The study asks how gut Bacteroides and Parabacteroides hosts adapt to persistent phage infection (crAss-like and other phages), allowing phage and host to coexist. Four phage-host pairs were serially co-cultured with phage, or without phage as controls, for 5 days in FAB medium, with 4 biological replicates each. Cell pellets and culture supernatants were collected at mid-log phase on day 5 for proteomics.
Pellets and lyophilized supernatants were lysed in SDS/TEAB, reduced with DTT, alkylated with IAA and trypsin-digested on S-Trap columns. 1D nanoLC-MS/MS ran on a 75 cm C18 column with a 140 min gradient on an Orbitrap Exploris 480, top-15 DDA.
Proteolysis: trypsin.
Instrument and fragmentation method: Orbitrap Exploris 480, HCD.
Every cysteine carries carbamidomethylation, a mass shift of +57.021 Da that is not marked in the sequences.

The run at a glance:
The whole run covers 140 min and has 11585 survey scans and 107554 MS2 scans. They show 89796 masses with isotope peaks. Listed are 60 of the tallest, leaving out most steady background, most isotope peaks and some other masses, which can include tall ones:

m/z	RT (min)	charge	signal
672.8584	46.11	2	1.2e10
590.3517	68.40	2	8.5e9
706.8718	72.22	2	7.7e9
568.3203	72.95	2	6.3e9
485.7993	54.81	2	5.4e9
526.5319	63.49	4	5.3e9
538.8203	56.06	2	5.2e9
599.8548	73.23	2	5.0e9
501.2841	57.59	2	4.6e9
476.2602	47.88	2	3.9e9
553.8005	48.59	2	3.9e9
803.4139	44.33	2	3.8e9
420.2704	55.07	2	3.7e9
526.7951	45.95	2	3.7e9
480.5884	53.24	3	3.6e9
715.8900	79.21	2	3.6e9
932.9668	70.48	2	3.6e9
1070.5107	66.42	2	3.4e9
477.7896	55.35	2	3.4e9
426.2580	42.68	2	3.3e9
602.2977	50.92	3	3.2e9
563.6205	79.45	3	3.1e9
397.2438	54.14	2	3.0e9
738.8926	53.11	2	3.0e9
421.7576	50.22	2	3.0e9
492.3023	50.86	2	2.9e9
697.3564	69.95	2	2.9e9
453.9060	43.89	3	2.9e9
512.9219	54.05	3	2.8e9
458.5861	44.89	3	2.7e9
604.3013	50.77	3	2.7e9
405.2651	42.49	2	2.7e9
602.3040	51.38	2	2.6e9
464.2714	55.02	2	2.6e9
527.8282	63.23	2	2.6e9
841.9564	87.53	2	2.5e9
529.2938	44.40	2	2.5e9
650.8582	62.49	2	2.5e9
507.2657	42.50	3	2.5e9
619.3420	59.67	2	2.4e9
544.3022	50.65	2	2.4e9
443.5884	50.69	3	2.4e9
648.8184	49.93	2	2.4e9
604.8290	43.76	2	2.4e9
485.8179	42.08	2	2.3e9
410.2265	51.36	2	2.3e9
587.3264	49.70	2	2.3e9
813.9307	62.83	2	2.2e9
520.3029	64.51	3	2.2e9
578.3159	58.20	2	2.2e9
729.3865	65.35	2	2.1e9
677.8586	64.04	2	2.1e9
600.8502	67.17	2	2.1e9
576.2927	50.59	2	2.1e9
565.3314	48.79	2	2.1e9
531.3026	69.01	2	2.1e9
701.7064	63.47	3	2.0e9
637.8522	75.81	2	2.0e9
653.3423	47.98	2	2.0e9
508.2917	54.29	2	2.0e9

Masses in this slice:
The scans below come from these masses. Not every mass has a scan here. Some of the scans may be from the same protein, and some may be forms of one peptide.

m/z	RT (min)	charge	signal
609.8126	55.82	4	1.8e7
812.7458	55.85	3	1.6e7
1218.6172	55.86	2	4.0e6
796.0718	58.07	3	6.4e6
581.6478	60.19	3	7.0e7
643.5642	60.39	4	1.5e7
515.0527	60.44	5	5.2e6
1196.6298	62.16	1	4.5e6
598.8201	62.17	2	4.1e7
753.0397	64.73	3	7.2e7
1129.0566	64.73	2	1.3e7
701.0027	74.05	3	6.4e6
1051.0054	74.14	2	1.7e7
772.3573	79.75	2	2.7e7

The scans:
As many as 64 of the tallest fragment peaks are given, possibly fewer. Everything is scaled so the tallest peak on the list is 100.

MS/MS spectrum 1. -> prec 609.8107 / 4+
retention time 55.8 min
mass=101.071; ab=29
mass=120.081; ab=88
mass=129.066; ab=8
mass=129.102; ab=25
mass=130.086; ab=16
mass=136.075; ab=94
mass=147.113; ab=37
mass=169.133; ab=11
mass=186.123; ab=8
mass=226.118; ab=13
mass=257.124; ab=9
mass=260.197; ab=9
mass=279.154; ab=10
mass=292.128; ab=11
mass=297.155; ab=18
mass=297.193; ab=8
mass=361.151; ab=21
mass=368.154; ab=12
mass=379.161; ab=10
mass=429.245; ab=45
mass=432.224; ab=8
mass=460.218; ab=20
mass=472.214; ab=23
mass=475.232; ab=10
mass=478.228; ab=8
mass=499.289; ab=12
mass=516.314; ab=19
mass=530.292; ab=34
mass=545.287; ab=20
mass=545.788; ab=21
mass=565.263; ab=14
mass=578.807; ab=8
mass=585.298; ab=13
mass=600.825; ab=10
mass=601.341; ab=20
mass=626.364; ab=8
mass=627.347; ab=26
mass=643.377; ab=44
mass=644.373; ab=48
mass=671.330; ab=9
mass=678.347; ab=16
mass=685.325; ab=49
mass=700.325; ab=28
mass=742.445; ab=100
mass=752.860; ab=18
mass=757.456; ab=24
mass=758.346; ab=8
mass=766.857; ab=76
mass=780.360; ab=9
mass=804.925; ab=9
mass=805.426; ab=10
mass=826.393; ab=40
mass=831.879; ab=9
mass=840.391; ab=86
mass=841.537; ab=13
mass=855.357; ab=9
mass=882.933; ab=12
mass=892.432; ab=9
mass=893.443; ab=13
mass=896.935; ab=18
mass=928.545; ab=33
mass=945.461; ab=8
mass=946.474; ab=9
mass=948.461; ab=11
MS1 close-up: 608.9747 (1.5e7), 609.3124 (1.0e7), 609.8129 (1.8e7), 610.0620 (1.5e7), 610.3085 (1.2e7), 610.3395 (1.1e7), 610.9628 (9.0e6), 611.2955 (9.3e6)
Explained peaks:
ion	m/z
y1+	147.113
y2+	260.197
y4+	516.314
y5+	644.373
y6+	757.456
y12++	804.925
b4+	472.214
b5+	585.298
b6+	700.325
b11++	685.325
b12++	766.857
b13++	840.391
b14++	896.935
y1-H2O+	129.102
y1-NH3+	130.086
y4-NH3+	499.289
y5-NH3+	627.347
b12-NH3++	758.346
b13-NH3++	831.879
int QQ	257.124
imm. Q	101.071
imm. F	120.081
imm. Y	136.075
y12++ 13C	805.426
Match: AREDIDQQQREYFLQQQIK - secure, 99%
Protein: Lon protease (lon, A0AB37MGK6, Bacteroides intestinalis)
Probable second peptide in the scan: GAYSVVITPQGK (2+), giving b2+ 129.066, b3+ 292.128, b4+ 379.161, y4+ 429.245, b5+ 478.228, y5+ 530.292, y6+ 643.377, y7+ 742.445, y9+ 928.545

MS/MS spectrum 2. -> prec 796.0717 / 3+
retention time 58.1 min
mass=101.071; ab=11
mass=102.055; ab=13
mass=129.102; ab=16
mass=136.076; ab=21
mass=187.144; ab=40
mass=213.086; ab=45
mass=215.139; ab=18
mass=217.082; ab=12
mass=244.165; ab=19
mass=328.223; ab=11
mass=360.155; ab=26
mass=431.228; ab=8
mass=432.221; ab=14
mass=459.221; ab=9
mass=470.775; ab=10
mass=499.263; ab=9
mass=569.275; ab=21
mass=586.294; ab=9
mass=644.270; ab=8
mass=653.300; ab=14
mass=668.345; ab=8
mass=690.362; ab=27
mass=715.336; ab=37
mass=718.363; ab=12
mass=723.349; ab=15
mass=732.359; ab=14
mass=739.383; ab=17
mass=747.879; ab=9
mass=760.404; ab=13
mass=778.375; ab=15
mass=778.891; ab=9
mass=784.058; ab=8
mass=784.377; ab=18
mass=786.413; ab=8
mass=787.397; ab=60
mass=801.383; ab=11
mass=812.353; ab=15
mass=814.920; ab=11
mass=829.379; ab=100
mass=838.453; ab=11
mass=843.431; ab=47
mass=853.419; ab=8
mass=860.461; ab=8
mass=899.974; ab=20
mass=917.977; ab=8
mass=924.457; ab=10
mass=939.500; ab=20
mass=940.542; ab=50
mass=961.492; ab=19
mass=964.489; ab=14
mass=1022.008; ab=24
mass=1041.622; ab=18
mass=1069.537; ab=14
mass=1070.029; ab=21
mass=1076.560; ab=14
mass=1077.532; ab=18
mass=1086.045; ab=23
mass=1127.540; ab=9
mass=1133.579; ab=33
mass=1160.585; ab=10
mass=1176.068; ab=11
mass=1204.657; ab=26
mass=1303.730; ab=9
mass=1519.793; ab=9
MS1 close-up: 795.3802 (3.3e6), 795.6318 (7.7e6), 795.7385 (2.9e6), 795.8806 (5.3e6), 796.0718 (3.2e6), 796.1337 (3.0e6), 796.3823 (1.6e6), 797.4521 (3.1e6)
Explained peaks:
ion	m/z
y13++	786.413
y14++	814.920
y15++	843.431
y16++	899.974
y17++	964.489
y18++	1022.008
y19++	1086.045
b2+	215.139
y1-H2O+	129.102
y19-NH3++	1077.532
y20-H2O++	1133.579
a2+	187.144
imm. Q	101.071
imm. E	102.055
Match: TIQDELGGGGQEQEIEELRRK via the M+1 peak - probable, 90%
Protein: Lon protease (lon, A0AB37MGK6, Bacteroides intestinalis)

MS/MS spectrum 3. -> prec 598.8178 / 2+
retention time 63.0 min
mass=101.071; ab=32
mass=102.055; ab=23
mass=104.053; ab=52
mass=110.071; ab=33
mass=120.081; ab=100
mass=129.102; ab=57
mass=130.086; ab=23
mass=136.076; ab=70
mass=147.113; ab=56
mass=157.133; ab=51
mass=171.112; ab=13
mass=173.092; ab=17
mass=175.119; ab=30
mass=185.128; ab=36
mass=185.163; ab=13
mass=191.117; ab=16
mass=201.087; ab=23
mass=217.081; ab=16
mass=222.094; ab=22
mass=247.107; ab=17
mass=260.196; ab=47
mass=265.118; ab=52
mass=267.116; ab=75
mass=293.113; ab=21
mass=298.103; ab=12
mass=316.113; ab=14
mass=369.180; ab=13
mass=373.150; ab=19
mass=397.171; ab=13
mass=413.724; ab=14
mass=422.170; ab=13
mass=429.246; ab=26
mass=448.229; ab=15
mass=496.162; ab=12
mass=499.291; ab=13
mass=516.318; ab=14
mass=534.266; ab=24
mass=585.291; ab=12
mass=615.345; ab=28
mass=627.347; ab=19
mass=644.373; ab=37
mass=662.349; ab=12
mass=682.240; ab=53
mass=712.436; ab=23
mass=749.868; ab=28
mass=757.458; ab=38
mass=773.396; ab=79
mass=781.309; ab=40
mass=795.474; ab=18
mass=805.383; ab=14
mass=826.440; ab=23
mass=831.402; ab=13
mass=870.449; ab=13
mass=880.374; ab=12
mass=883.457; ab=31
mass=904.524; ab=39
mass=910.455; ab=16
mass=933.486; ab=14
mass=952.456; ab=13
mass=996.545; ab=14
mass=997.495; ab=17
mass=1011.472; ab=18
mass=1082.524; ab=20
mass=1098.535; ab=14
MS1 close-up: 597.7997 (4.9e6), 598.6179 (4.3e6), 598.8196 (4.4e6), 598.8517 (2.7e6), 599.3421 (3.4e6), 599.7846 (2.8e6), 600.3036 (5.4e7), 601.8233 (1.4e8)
Relative to scan 1, this peptide measures about 1239.59 Da lighter. Shared peaks include that scan's y1+, y2+, y4+, y5+ and y6+.
Explained peaks:
ion	m/z
y1+	147.113
y2+	260.196
y4+	516.318
y5+	644.373
y6+	757.458
y7+	904.524
b2+	293.113
y1-H2O+	129.102
y1-NH3+	130.086
y4-NH3+	499.291
y5-NH3+	627.347
b3-H2O+	422.170
a1+	102.055
a2+	265.118
imm. Q	101.071
imm. F	120.081
imm. Y	136.076
Match: EYFLQQQIK - secure, 99%
Protein: Lon protease (lon, A0AB37MGK6, Bacteroides intestinalis)

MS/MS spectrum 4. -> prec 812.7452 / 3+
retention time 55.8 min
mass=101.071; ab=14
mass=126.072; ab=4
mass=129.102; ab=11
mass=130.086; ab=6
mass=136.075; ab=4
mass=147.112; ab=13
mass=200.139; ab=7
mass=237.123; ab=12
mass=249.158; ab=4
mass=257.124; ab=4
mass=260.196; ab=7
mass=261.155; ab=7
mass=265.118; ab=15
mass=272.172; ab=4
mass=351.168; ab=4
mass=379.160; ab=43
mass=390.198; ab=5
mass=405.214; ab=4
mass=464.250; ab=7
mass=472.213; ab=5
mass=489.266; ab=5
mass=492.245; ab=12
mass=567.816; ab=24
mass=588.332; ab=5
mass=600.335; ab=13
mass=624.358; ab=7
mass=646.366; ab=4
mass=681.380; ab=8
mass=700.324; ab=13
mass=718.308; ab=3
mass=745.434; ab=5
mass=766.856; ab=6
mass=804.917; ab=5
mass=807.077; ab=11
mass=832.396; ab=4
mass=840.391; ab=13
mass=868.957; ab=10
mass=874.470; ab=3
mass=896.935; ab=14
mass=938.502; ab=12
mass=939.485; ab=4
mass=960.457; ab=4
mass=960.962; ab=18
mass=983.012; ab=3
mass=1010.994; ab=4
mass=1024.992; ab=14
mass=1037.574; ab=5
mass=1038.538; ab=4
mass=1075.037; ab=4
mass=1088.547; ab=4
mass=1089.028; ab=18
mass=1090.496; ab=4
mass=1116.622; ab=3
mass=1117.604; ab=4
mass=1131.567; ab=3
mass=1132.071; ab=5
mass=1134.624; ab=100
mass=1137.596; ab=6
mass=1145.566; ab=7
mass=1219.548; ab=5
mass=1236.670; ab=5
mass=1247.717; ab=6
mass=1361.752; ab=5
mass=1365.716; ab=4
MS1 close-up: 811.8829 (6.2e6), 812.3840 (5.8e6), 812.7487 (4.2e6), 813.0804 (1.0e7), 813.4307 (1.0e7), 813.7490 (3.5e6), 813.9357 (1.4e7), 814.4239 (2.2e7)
The same neutral mass as scan 1, in a different charge state and at about the same time. The peaks in common include scan 1's b4+, b6+, b12++, b13++, b14++, y1+ and y2+.
Explained peaks:
ion	m/z
y1+	147.112
y2+	260.196
y13++	868.957
y15++	983.012
b4+	472.213
b6+	700.324
b12++	766.856
b13++	840.391
b14++	896.935
b15++	960.962
b16++	1024.992
b17++	1089.028
b18++	1145.566
y1-H2O+	129.102
y1-NH3+	130.086
parent-NH3+++	807.077
imm. Q	101.071
imm. Y	136.075
Match: AREDIDQQQREYFLQQQIK - secure, 99%
Protein: Lon protease (lon, A0AB37MGK6, Bacteroides intestinalis)
Probable second peptide in the scan: TYNLPVGGHVVVENK (2+), giving y2+ 261.155, b2+ 265.118, b3+ 379.160, y3+ 390.198, y4+ 489.266, b4+ 492.245, y5+ 588.332, y9+ 938.502, y10+ 1037.574, b10+ 1038.538, y11+ 1134.624, b11+ 1137.596, b12+ 1236.670, y12+ 1247.717, y13+ 1361.752, b13+ 1365.716

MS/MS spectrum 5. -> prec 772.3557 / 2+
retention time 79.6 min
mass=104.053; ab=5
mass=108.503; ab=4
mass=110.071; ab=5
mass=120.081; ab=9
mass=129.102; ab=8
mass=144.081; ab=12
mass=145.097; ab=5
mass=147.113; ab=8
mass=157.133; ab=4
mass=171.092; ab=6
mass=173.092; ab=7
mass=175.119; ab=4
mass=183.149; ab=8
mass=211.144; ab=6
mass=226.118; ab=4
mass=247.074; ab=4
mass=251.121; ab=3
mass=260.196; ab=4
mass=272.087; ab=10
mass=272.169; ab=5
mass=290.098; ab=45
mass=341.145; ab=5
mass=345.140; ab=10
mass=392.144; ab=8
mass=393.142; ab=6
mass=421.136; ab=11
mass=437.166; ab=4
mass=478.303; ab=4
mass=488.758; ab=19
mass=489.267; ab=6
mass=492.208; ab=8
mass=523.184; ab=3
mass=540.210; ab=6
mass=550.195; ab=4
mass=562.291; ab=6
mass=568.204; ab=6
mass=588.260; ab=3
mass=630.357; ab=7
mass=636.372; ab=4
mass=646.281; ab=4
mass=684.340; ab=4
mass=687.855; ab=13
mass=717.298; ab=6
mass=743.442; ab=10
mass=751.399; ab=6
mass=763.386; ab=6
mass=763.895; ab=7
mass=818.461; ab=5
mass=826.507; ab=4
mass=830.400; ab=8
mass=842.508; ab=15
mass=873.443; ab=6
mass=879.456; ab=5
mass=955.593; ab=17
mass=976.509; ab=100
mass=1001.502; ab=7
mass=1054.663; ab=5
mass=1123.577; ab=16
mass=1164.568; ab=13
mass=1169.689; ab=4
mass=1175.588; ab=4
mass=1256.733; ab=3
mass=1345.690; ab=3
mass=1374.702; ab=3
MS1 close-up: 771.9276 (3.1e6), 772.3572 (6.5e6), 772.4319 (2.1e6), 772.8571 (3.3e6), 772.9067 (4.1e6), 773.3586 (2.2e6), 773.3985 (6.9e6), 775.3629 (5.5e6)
Explained peaks:
ion	m/z
y1+	147.113
y2+	260.196
y4+	478.303
y6+	636.372
y7+	751.399
y8+	879.456
y9+	976.509
y9++	488.758
y10+	1123.577
y10++	562.291
b3+	290.098
b4+	421.136
b5+	568.204
y1-H2O+	129.102
b3-H2O+	272.087
b5-H2O+	550.195
a4+	393.142
a5+	540.210
int PQ	226.118
int DM	247.074
int PQD	341.145
int PQDSAF	646.281
imm. M	104.053
imm. F	120.081
Match: SSDMFPQDSAFAIK - secure, 99%
Protein: Lon protease (lon, A0AB37MGK6, Bacteroides intestinalis)
Probable second peptide in the scan: TANSDVIVITSGIPR (2+), giving b2+ 173.092, y1+ 175.119, y2+ 272.169, b6+ 588.260, y6+ 630.357, y7+ 743.442, y8+ 842.508, y9+ 955.593, y10+ 1054.663, y11+ 1169.689

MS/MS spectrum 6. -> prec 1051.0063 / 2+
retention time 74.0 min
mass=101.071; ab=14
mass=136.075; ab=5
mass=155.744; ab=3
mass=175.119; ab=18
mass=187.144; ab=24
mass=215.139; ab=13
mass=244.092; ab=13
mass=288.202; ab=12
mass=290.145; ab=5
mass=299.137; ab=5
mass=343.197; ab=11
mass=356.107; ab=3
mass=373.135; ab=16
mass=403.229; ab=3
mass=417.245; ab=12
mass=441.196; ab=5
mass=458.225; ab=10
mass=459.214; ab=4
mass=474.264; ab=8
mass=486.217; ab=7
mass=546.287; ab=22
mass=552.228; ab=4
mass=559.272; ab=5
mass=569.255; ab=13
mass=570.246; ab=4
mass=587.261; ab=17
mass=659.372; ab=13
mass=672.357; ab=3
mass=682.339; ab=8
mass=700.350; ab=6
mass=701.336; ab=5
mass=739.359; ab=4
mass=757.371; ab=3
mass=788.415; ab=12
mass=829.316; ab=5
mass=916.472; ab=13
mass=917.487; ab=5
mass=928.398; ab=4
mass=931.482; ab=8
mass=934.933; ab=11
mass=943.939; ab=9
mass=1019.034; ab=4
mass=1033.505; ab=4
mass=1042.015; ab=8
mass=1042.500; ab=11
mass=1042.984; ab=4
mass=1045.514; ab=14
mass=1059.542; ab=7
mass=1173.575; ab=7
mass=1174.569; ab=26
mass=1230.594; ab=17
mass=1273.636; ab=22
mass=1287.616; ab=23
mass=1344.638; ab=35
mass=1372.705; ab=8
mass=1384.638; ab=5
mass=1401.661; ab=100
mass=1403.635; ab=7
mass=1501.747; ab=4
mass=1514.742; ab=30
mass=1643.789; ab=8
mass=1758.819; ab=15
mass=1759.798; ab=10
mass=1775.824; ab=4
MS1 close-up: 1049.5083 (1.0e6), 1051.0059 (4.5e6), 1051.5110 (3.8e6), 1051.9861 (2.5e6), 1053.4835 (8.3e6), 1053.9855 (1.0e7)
Explained peaks:
ion	m/z
y1+	175.119
y2+	288.202
y3+	417.245
y4+	546.287
y5+	659.372
y6+	788.415
y7+	916.472
y8+	1045.514
y9+	1173.575
y10+	1230.594
y11+	1287.616
y12+	1344.638
y13+	1401.661
y13++	701.336
y14+	1514.742
y15+	1643.789
y16+	1758.819
y17++	943.939
b2+	215.139
b3+	343.197
b4+	458.225
b5+	587.261
b6+	700.350
b7+	757.371
y13-NH3+	1384.638
y17-H2O++	934.933
b4-NH3+	441.196
b5-H2O+	569.255
b6-H2O+	682.339
b7-H2O+	739.359
a2+	187.144
a5+	559.272
a6+	672.357
parent-NH3++	1042.500
int QD	244.092
int QDE	373.135
int IQDE	486.217
imm. Q	101.071
Match: TIQDELGGGGQEQEIEELR - secure, 99%
Protein: Lon protease (lon, A0AB37MGK6, Bacteroides intestinalis)
Probable second peptide in the scan: YYGGCEVVDQSEQIAIDR (2+), giving y2+ 290.145, y3+ 403.229, y4+ 474.264, b7+ 829.316, y8+ 931.482, y9+ 1059.542, y10+ 1174.569, y11+ 1273.636, y12+ 1372.705, y13+ 1501.747, y16+ 1775.824

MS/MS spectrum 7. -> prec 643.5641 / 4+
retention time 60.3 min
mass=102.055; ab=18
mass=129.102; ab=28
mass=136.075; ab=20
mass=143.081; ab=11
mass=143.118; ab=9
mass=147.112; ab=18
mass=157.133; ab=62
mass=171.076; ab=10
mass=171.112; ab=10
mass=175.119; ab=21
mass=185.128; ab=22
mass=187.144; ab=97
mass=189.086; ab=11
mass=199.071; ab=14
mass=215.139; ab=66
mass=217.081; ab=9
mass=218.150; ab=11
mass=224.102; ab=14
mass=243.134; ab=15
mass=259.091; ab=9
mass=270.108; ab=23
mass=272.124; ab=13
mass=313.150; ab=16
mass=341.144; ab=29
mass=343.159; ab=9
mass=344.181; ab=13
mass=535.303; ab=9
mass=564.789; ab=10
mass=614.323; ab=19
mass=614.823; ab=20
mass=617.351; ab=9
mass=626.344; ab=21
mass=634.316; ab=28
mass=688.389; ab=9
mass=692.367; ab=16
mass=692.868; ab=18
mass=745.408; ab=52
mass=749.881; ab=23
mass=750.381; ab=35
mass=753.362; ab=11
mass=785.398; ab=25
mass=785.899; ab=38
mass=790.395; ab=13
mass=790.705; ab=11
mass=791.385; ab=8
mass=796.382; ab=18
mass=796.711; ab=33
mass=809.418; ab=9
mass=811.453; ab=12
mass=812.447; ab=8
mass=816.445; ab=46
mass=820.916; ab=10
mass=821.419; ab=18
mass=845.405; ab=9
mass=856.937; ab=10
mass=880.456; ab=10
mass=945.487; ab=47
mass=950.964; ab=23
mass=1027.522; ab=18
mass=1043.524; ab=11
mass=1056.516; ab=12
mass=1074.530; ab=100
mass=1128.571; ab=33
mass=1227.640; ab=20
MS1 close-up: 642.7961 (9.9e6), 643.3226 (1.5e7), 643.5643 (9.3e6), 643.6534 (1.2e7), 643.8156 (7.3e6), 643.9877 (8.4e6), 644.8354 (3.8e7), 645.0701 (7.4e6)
Explained peaks:
ion	m/z
y1+	147.112
y9+	1074.530
y16++	950.964
y16+++	634.316
y19+++	753.362
y20+++	796.382
b2+	185.128
y1-H2O+	129.102
y9-H2O+	1056.516
a2+	157.133
imm. E	102.055
y20+++ 13C	796.711
Match: ALEEDIPDKNDKEFHALVEACK - uncertain, 60%
Protein: Lon protease (lon, A0AB37MGK6, Bacteroides intestinalis), if the peptide is right
Probable second peptide in the scan: ESAAADGVVTSEYITMKR (3+), giving y1+ 175.119, b2+ 217.081, y4+ 535.303, y6+ 811.453, y8+ 1027.522, y9+ 1128.571, y10+ 1227.640

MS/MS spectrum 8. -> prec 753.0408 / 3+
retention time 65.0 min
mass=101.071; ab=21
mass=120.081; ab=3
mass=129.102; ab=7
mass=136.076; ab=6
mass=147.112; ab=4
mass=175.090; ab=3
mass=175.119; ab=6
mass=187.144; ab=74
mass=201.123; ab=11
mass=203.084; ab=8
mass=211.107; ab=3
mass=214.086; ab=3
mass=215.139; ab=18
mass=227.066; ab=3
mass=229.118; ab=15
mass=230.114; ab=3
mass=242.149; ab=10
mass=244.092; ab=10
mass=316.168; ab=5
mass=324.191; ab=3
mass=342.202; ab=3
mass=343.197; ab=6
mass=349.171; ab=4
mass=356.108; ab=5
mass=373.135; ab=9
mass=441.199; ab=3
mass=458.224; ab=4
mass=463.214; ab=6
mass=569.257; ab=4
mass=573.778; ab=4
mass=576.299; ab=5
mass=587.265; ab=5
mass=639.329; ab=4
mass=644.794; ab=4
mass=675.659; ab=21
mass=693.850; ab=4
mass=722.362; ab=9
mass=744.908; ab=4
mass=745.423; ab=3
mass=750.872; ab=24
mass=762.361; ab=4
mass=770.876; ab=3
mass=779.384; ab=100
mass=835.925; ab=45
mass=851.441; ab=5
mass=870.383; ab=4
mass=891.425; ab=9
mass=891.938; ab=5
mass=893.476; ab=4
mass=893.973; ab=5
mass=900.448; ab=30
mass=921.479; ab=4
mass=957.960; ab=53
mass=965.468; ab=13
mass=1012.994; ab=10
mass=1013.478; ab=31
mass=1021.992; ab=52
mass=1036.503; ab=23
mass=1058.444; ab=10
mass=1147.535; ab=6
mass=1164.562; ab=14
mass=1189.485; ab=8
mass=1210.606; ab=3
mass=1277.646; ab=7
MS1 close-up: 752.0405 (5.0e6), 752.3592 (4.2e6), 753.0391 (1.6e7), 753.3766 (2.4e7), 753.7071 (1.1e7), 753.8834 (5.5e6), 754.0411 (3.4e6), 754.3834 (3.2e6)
Against scan 6, this peptide measures about 156.10 Da heavier. Shared peaks include scan 6's b2+, b3+, b4+, b5+ and y1+. Shifted by that mass, divided by the ion's charge: that scan's y13++ to 779.384 (y14++ here), y17++ to 1021.992 (y18++ here).
Explained peaks:
ion	m/z
y1+	175.119
y11++	693.850
y12++	722.362
y13++	750.872
y14++	779.384
y15++	835.925
y16++	900.448
y17++	957.960
y18++	1021.992
b2+	215.139
b3+	343.197
b4+	458.224
b5+	587.265
y14-NH3++	770.876
y16-NH3++	891.938
y18-NH3++	1013.478
b4-NH3+	441.199
b5-H2O+	569.257
a2+	187.144
int IQ	242.149
int QD	244.092
int QDE	373.135
imm. Q	101.071
Match: TIQDELGGGGQEQEIEELRR - probable, 90%
Protein: Lon protease (lon, A0AB37MGK6, Bacteroides intestinalis)

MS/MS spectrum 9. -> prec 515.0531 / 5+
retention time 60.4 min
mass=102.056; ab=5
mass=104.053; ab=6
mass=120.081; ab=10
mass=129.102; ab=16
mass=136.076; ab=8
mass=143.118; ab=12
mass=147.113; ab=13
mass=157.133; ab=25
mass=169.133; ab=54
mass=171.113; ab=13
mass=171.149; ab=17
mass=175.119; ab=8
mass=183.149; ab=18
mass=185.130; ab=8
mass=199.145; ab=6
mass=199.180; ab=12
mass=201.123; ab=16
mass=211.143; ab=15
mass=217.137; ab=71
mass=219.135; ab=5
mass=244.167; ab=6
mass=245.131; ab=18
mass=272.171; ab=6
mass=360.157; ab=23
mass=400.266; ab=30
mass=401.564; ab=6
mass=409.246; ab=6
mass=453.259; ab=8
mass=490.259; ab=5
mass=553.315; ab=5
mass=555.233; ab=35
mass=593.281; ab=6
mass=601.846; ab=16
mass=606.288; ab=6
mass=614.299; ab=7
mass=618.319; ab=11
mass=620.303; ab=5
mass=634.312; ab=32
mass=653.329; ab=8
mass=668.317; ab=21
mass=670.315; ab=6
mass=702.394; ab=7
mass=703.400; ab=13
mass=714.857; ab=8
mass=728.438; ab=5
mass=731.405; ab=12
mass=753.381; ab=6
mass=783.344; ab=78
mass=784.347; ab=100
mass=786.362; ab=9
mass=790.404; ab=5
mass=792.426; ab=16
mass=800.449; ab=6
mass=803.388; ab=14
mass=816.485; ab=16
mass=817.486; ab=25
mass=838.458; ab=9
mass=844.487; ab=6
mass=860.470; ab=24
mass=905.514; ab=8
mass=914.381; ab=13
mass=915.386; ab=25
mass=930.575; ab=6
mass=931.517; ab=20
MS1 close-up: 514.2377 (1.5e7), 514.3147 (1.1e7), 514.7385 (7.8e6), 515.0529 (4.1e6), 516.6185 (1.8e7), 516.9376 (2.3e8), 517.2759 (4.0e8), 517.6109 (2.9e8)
Explained peaks:
ion	m/z
y1+	147.113
y5+	606.288
y7+	790.404
y16+++	634.312
b2+	185.130
y1-H2O+	129.102
y10-H2O++	593.281
y12-H2O++	714.857
a2+	157.133
imm. E	102.056
imm. F	120.081
Match: ALEEDIPDKNDKEFHALVEACK - uncertain, 60%
Protein: Lon protease (lon, A0AB37MGK6, Bacteroides intestinalis), if the peptide is right
Probable second peptide in the scan: LMDIGCYR (2+), giving y1+ 175.119, b2+ 245.131, b3+ 360.157, y4+ 555.233, y5+ 668.317, y6+ 783.344, y7+ 914.381

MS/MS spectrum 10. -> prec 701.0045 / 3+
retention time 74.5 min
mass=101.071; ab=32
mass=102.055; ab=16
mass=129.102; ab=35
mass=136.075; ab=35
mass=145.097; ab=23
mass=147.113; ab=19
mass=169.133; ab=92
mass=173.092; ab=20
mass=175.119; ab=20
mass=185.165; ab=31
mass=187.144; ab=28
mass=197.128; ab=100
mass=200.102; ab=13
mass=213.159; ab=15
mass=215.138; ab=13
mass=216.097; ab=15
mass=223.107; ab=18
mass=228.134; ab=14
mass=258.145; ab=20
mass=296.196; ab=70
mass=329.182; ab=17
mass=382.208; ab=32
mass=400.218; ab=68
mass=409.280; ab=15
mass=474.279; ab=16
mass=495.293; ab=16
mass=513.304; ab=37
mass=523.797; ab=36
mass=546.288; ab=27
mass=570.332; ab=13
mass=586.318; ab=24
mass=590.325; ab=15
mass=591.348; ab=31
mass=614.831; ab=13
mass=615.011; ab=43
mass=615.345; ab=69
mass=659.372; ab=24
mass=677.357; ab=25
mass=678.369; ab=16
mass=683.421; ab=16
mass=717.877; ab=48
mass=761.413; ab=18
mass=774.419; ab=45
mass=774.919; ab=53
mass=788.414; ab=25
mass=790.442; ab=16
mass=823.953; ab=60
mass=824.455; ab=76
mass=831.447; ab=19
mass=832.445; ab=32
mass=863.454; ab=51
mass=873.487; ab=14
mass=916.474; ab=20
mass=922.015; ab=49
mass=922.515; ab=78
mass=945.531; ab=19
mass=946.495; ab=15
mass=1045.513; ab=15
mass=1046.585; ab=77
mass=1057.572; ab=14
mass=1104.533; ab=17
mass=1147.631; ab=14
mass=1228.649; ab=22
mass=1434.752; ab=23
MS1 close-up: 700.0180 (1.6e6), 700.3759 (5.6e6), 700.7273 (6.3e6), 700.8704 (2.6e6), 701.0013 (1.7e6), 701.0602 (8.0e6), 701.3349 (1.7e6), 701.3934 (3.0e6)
The same neutral mass as scan 6, in a different charge state. Recurring here: that scan's b2+, y1+, y4+, y5+, y6+, y7+ and y8+.
Explained peaks:
ion	m/z
y1+	175.119
y4+	546.288
y5+	659.372
y6+	788.414
y7+	916.474
y8+	1045.513
b2+	215.138
y3-NH3+	400.218
b2-H2O+	197.128
a2+	187.144
imm. Q	101.071
imm. E	102.055
Match: TIQDELGGGGQEQEIEELR - probable, 90%
Protein: Lon protease (lon, A0AB37MGK6, Bacteroides intestinalis)
Probable second peptide in the scan: SGIPVVIGETTPETKPVFTK (3+), giving y1+ 147.113, b3+ 258.145, y5+ 591.348, y9+ 1046.585, y10+ 1147.631, y13+ 1434.752

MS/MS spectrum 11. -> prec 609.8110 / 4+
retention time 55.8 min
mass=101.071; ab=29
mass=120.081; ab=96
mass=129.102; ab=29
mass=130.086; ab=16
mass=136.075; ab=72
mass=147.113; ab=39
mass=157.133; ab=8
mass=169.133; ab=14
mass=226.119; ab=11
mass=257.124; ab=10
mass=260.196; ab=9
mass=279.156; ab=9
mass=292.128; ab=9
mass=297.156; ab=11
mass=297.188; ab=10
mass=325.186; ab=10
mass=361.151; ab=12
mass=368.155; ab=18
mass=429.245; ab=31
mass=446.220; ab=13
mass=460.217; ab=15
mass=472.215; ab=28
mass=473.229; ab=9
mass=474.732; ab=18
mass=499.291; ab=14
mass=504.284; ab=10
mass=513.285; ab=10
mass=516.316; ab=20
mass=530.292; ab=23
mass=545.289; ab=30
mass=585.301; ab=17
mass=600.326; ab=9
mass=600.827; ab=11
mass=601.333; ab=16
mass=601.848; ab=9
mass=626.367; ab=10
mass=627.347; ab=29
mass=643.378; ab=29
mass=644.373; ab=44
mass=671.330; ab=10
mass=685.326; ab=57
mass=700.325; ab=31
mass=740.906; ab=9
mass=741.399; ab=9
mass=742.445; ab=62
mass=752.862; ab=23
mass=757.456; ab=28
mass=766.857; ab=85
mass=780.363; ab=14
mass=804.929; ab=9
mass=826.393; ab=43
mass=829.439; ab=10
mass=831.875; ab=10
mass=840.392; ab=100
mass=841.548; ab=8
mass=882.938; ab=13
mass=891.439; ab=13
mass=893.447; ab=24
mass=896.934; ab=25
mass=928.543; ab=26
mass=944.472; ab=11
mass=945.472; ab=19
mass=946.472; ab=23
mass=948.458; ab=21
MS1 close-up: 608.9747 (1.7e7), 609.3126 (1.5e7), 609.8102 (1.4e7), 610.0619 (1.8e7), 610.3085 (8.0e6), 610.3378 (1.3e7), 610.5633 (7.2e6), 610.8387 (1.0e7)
The same neutral mass as scan 4, at another charge and at about the same time. Shared peaks include that scan's b4+, b6+, b12++, b13++, b14++, y1+ and y2+.
Explained peaks:
ion	m/z
y1+	147.113
y2+	260.196
y4+	516.316
y5+	644.373
y6+	757.456
y12++	804.929
b4+	472.215
b5+	585.301
b6+	700.325
b11++	685.326
b12++	766.857
b13++	840.392
b14++	896.934
y1-H2O+	129.102
y1-NH3+	130.086
y4-NH3+	499.291
y5-NH3+	627.347
b13-NH3++	831.875
int QQ	257.124
imm. Q	101.071
imm. F	120.081
imm. Y	136.075
Match: AREDIDQQQREYFLQQQIK - secure, 99%
Protein: Lon protease (lon, A0AB37MGK6, Bacteroides intestinalis)
Probable second peptide in the scan: GAYSVVITPQGK (2+), giving b3+ 292.128, y4+ 429.245, y5+ 530.292, y6+ 643.378, y7+ 742.445, y9+ 928.543

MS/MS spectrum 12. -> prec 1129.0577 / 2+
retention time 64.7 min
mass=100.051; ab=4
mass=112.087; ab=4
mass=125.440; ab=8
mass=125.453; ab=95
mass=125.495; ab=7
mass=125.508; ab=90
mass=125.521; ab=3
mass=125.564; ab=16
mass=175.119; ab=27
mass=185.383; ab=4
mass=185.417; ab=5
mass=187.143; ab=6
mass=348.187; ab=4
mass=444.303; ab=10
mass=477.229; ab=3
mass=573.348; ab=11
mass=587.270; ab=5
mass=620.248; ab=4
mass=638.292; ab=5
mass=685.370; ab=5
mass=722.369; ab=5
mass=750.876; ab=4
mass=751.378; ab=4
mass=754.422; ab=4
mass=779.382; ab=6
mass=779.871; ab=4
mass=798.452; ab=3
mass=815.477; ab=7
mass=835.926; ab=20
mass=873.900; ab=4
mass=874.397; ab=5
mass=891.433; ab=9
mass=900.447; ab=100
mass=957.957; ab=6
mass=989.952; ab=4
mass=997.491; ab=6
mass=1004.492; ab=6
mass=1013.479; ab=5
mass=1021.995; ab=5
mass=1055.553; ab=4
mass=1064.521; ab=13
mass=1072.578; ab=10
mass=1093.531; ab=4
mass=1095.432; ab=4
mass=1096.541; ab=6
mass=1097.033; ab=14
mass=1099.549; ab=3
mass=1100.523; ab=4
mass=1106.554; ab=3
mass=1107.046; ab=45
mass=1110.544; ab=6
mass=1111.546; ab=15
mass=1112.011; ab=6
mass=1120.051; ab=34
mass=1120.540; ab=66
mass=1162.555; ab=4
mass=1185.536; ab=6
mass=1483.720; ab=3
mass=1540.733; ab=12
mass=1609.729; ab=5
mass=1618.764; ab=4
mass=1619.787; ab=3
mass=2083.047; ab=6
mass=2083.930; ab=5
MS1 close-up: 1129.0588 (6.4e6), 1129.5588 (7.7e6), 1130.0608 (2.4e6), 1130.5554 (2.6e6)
The same neutral mass as scan 8, in a different charge state and at about the same time. The peaks in common include that scan's y1+, y12++, y13++, y14++, y15++, y16++, y17++ and y18++.
Explained peaks:
ion	m/z
y1+	175.119
y3+	444.303
y4+	573.348
y6+	815.477
y8+	1072.578
y12++	722.369
y13++	750.876
y14++	779.382
y15++	835.926
y16++	900.447
y17++	957.957
y18++	1021.995
b5+	587.270
b12+	1185.536
y5-NH3+	685.370
y6-NH3+	798.452
y8-NH3+	1055.553
y13-NH3+	1483.720
y14-NH3+	1540.733
y16-H2O++	891.433
y18-NH3++	1013.479
a2+	187.143
parent-H2O++	1120.051
parent-NH3++	1120.540
imm. R-NH3	112.087
y13++ 13C	751.378
Match: TIQDELGGGGQEQEIEELRR - secure, 99%
Protein: Lon protease (lon, A0AB37MGK6, Bacteroides intestinalis)

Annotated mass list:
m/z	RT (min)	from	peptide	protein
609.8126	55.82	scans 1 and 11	AREDIDQQQREYFLQQQIK	lon
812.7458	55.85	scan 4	AREDIDQQQREYFLQQQIK	lon
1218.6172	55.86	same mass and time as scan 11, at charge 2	AREDIDQQQREYFLQQQIK	lon
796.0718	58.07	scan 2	TIQDELGGGGQEQEIEELRRK via the M+1 peak	lon
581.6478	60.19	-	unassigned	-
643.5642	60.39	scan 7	ALEEDIPDKNDKEFHALVEACK (uncertain)	lon, if the peptide is right
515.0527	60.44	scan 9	ALEEDIPDKNDKEFHALVEACK (uncertain)	lon, if the peptide is right
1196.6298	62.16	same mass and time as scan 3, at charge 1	EYFLQQQIK	lon
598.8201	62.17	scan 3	EYFLQQQIK	lon
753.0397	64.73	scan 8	TIQDELGGGGQEQEIEELRR	lon
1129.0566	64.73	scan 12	TIQDELGGGGQEQEIEELRR	lon
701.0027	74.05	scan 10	TIQDELGGGGQEQEIEELR	lon
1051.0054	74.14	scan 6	TIQDELGGGGQEQEIEELR	lon
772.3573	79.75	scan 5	SSDMFPQDSAFAIK	lon

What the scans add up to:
- Scans 1, 2, 3, 4, 5, 6, 8, 10, 11 and 12: 6 peptides of Lon protease (lon, A0AB37MGK6, Bacteroides intestinalis). These scans cover residues 176-189 and 249-288 of its 827 residues. Scans 7 and 9 may belong here too.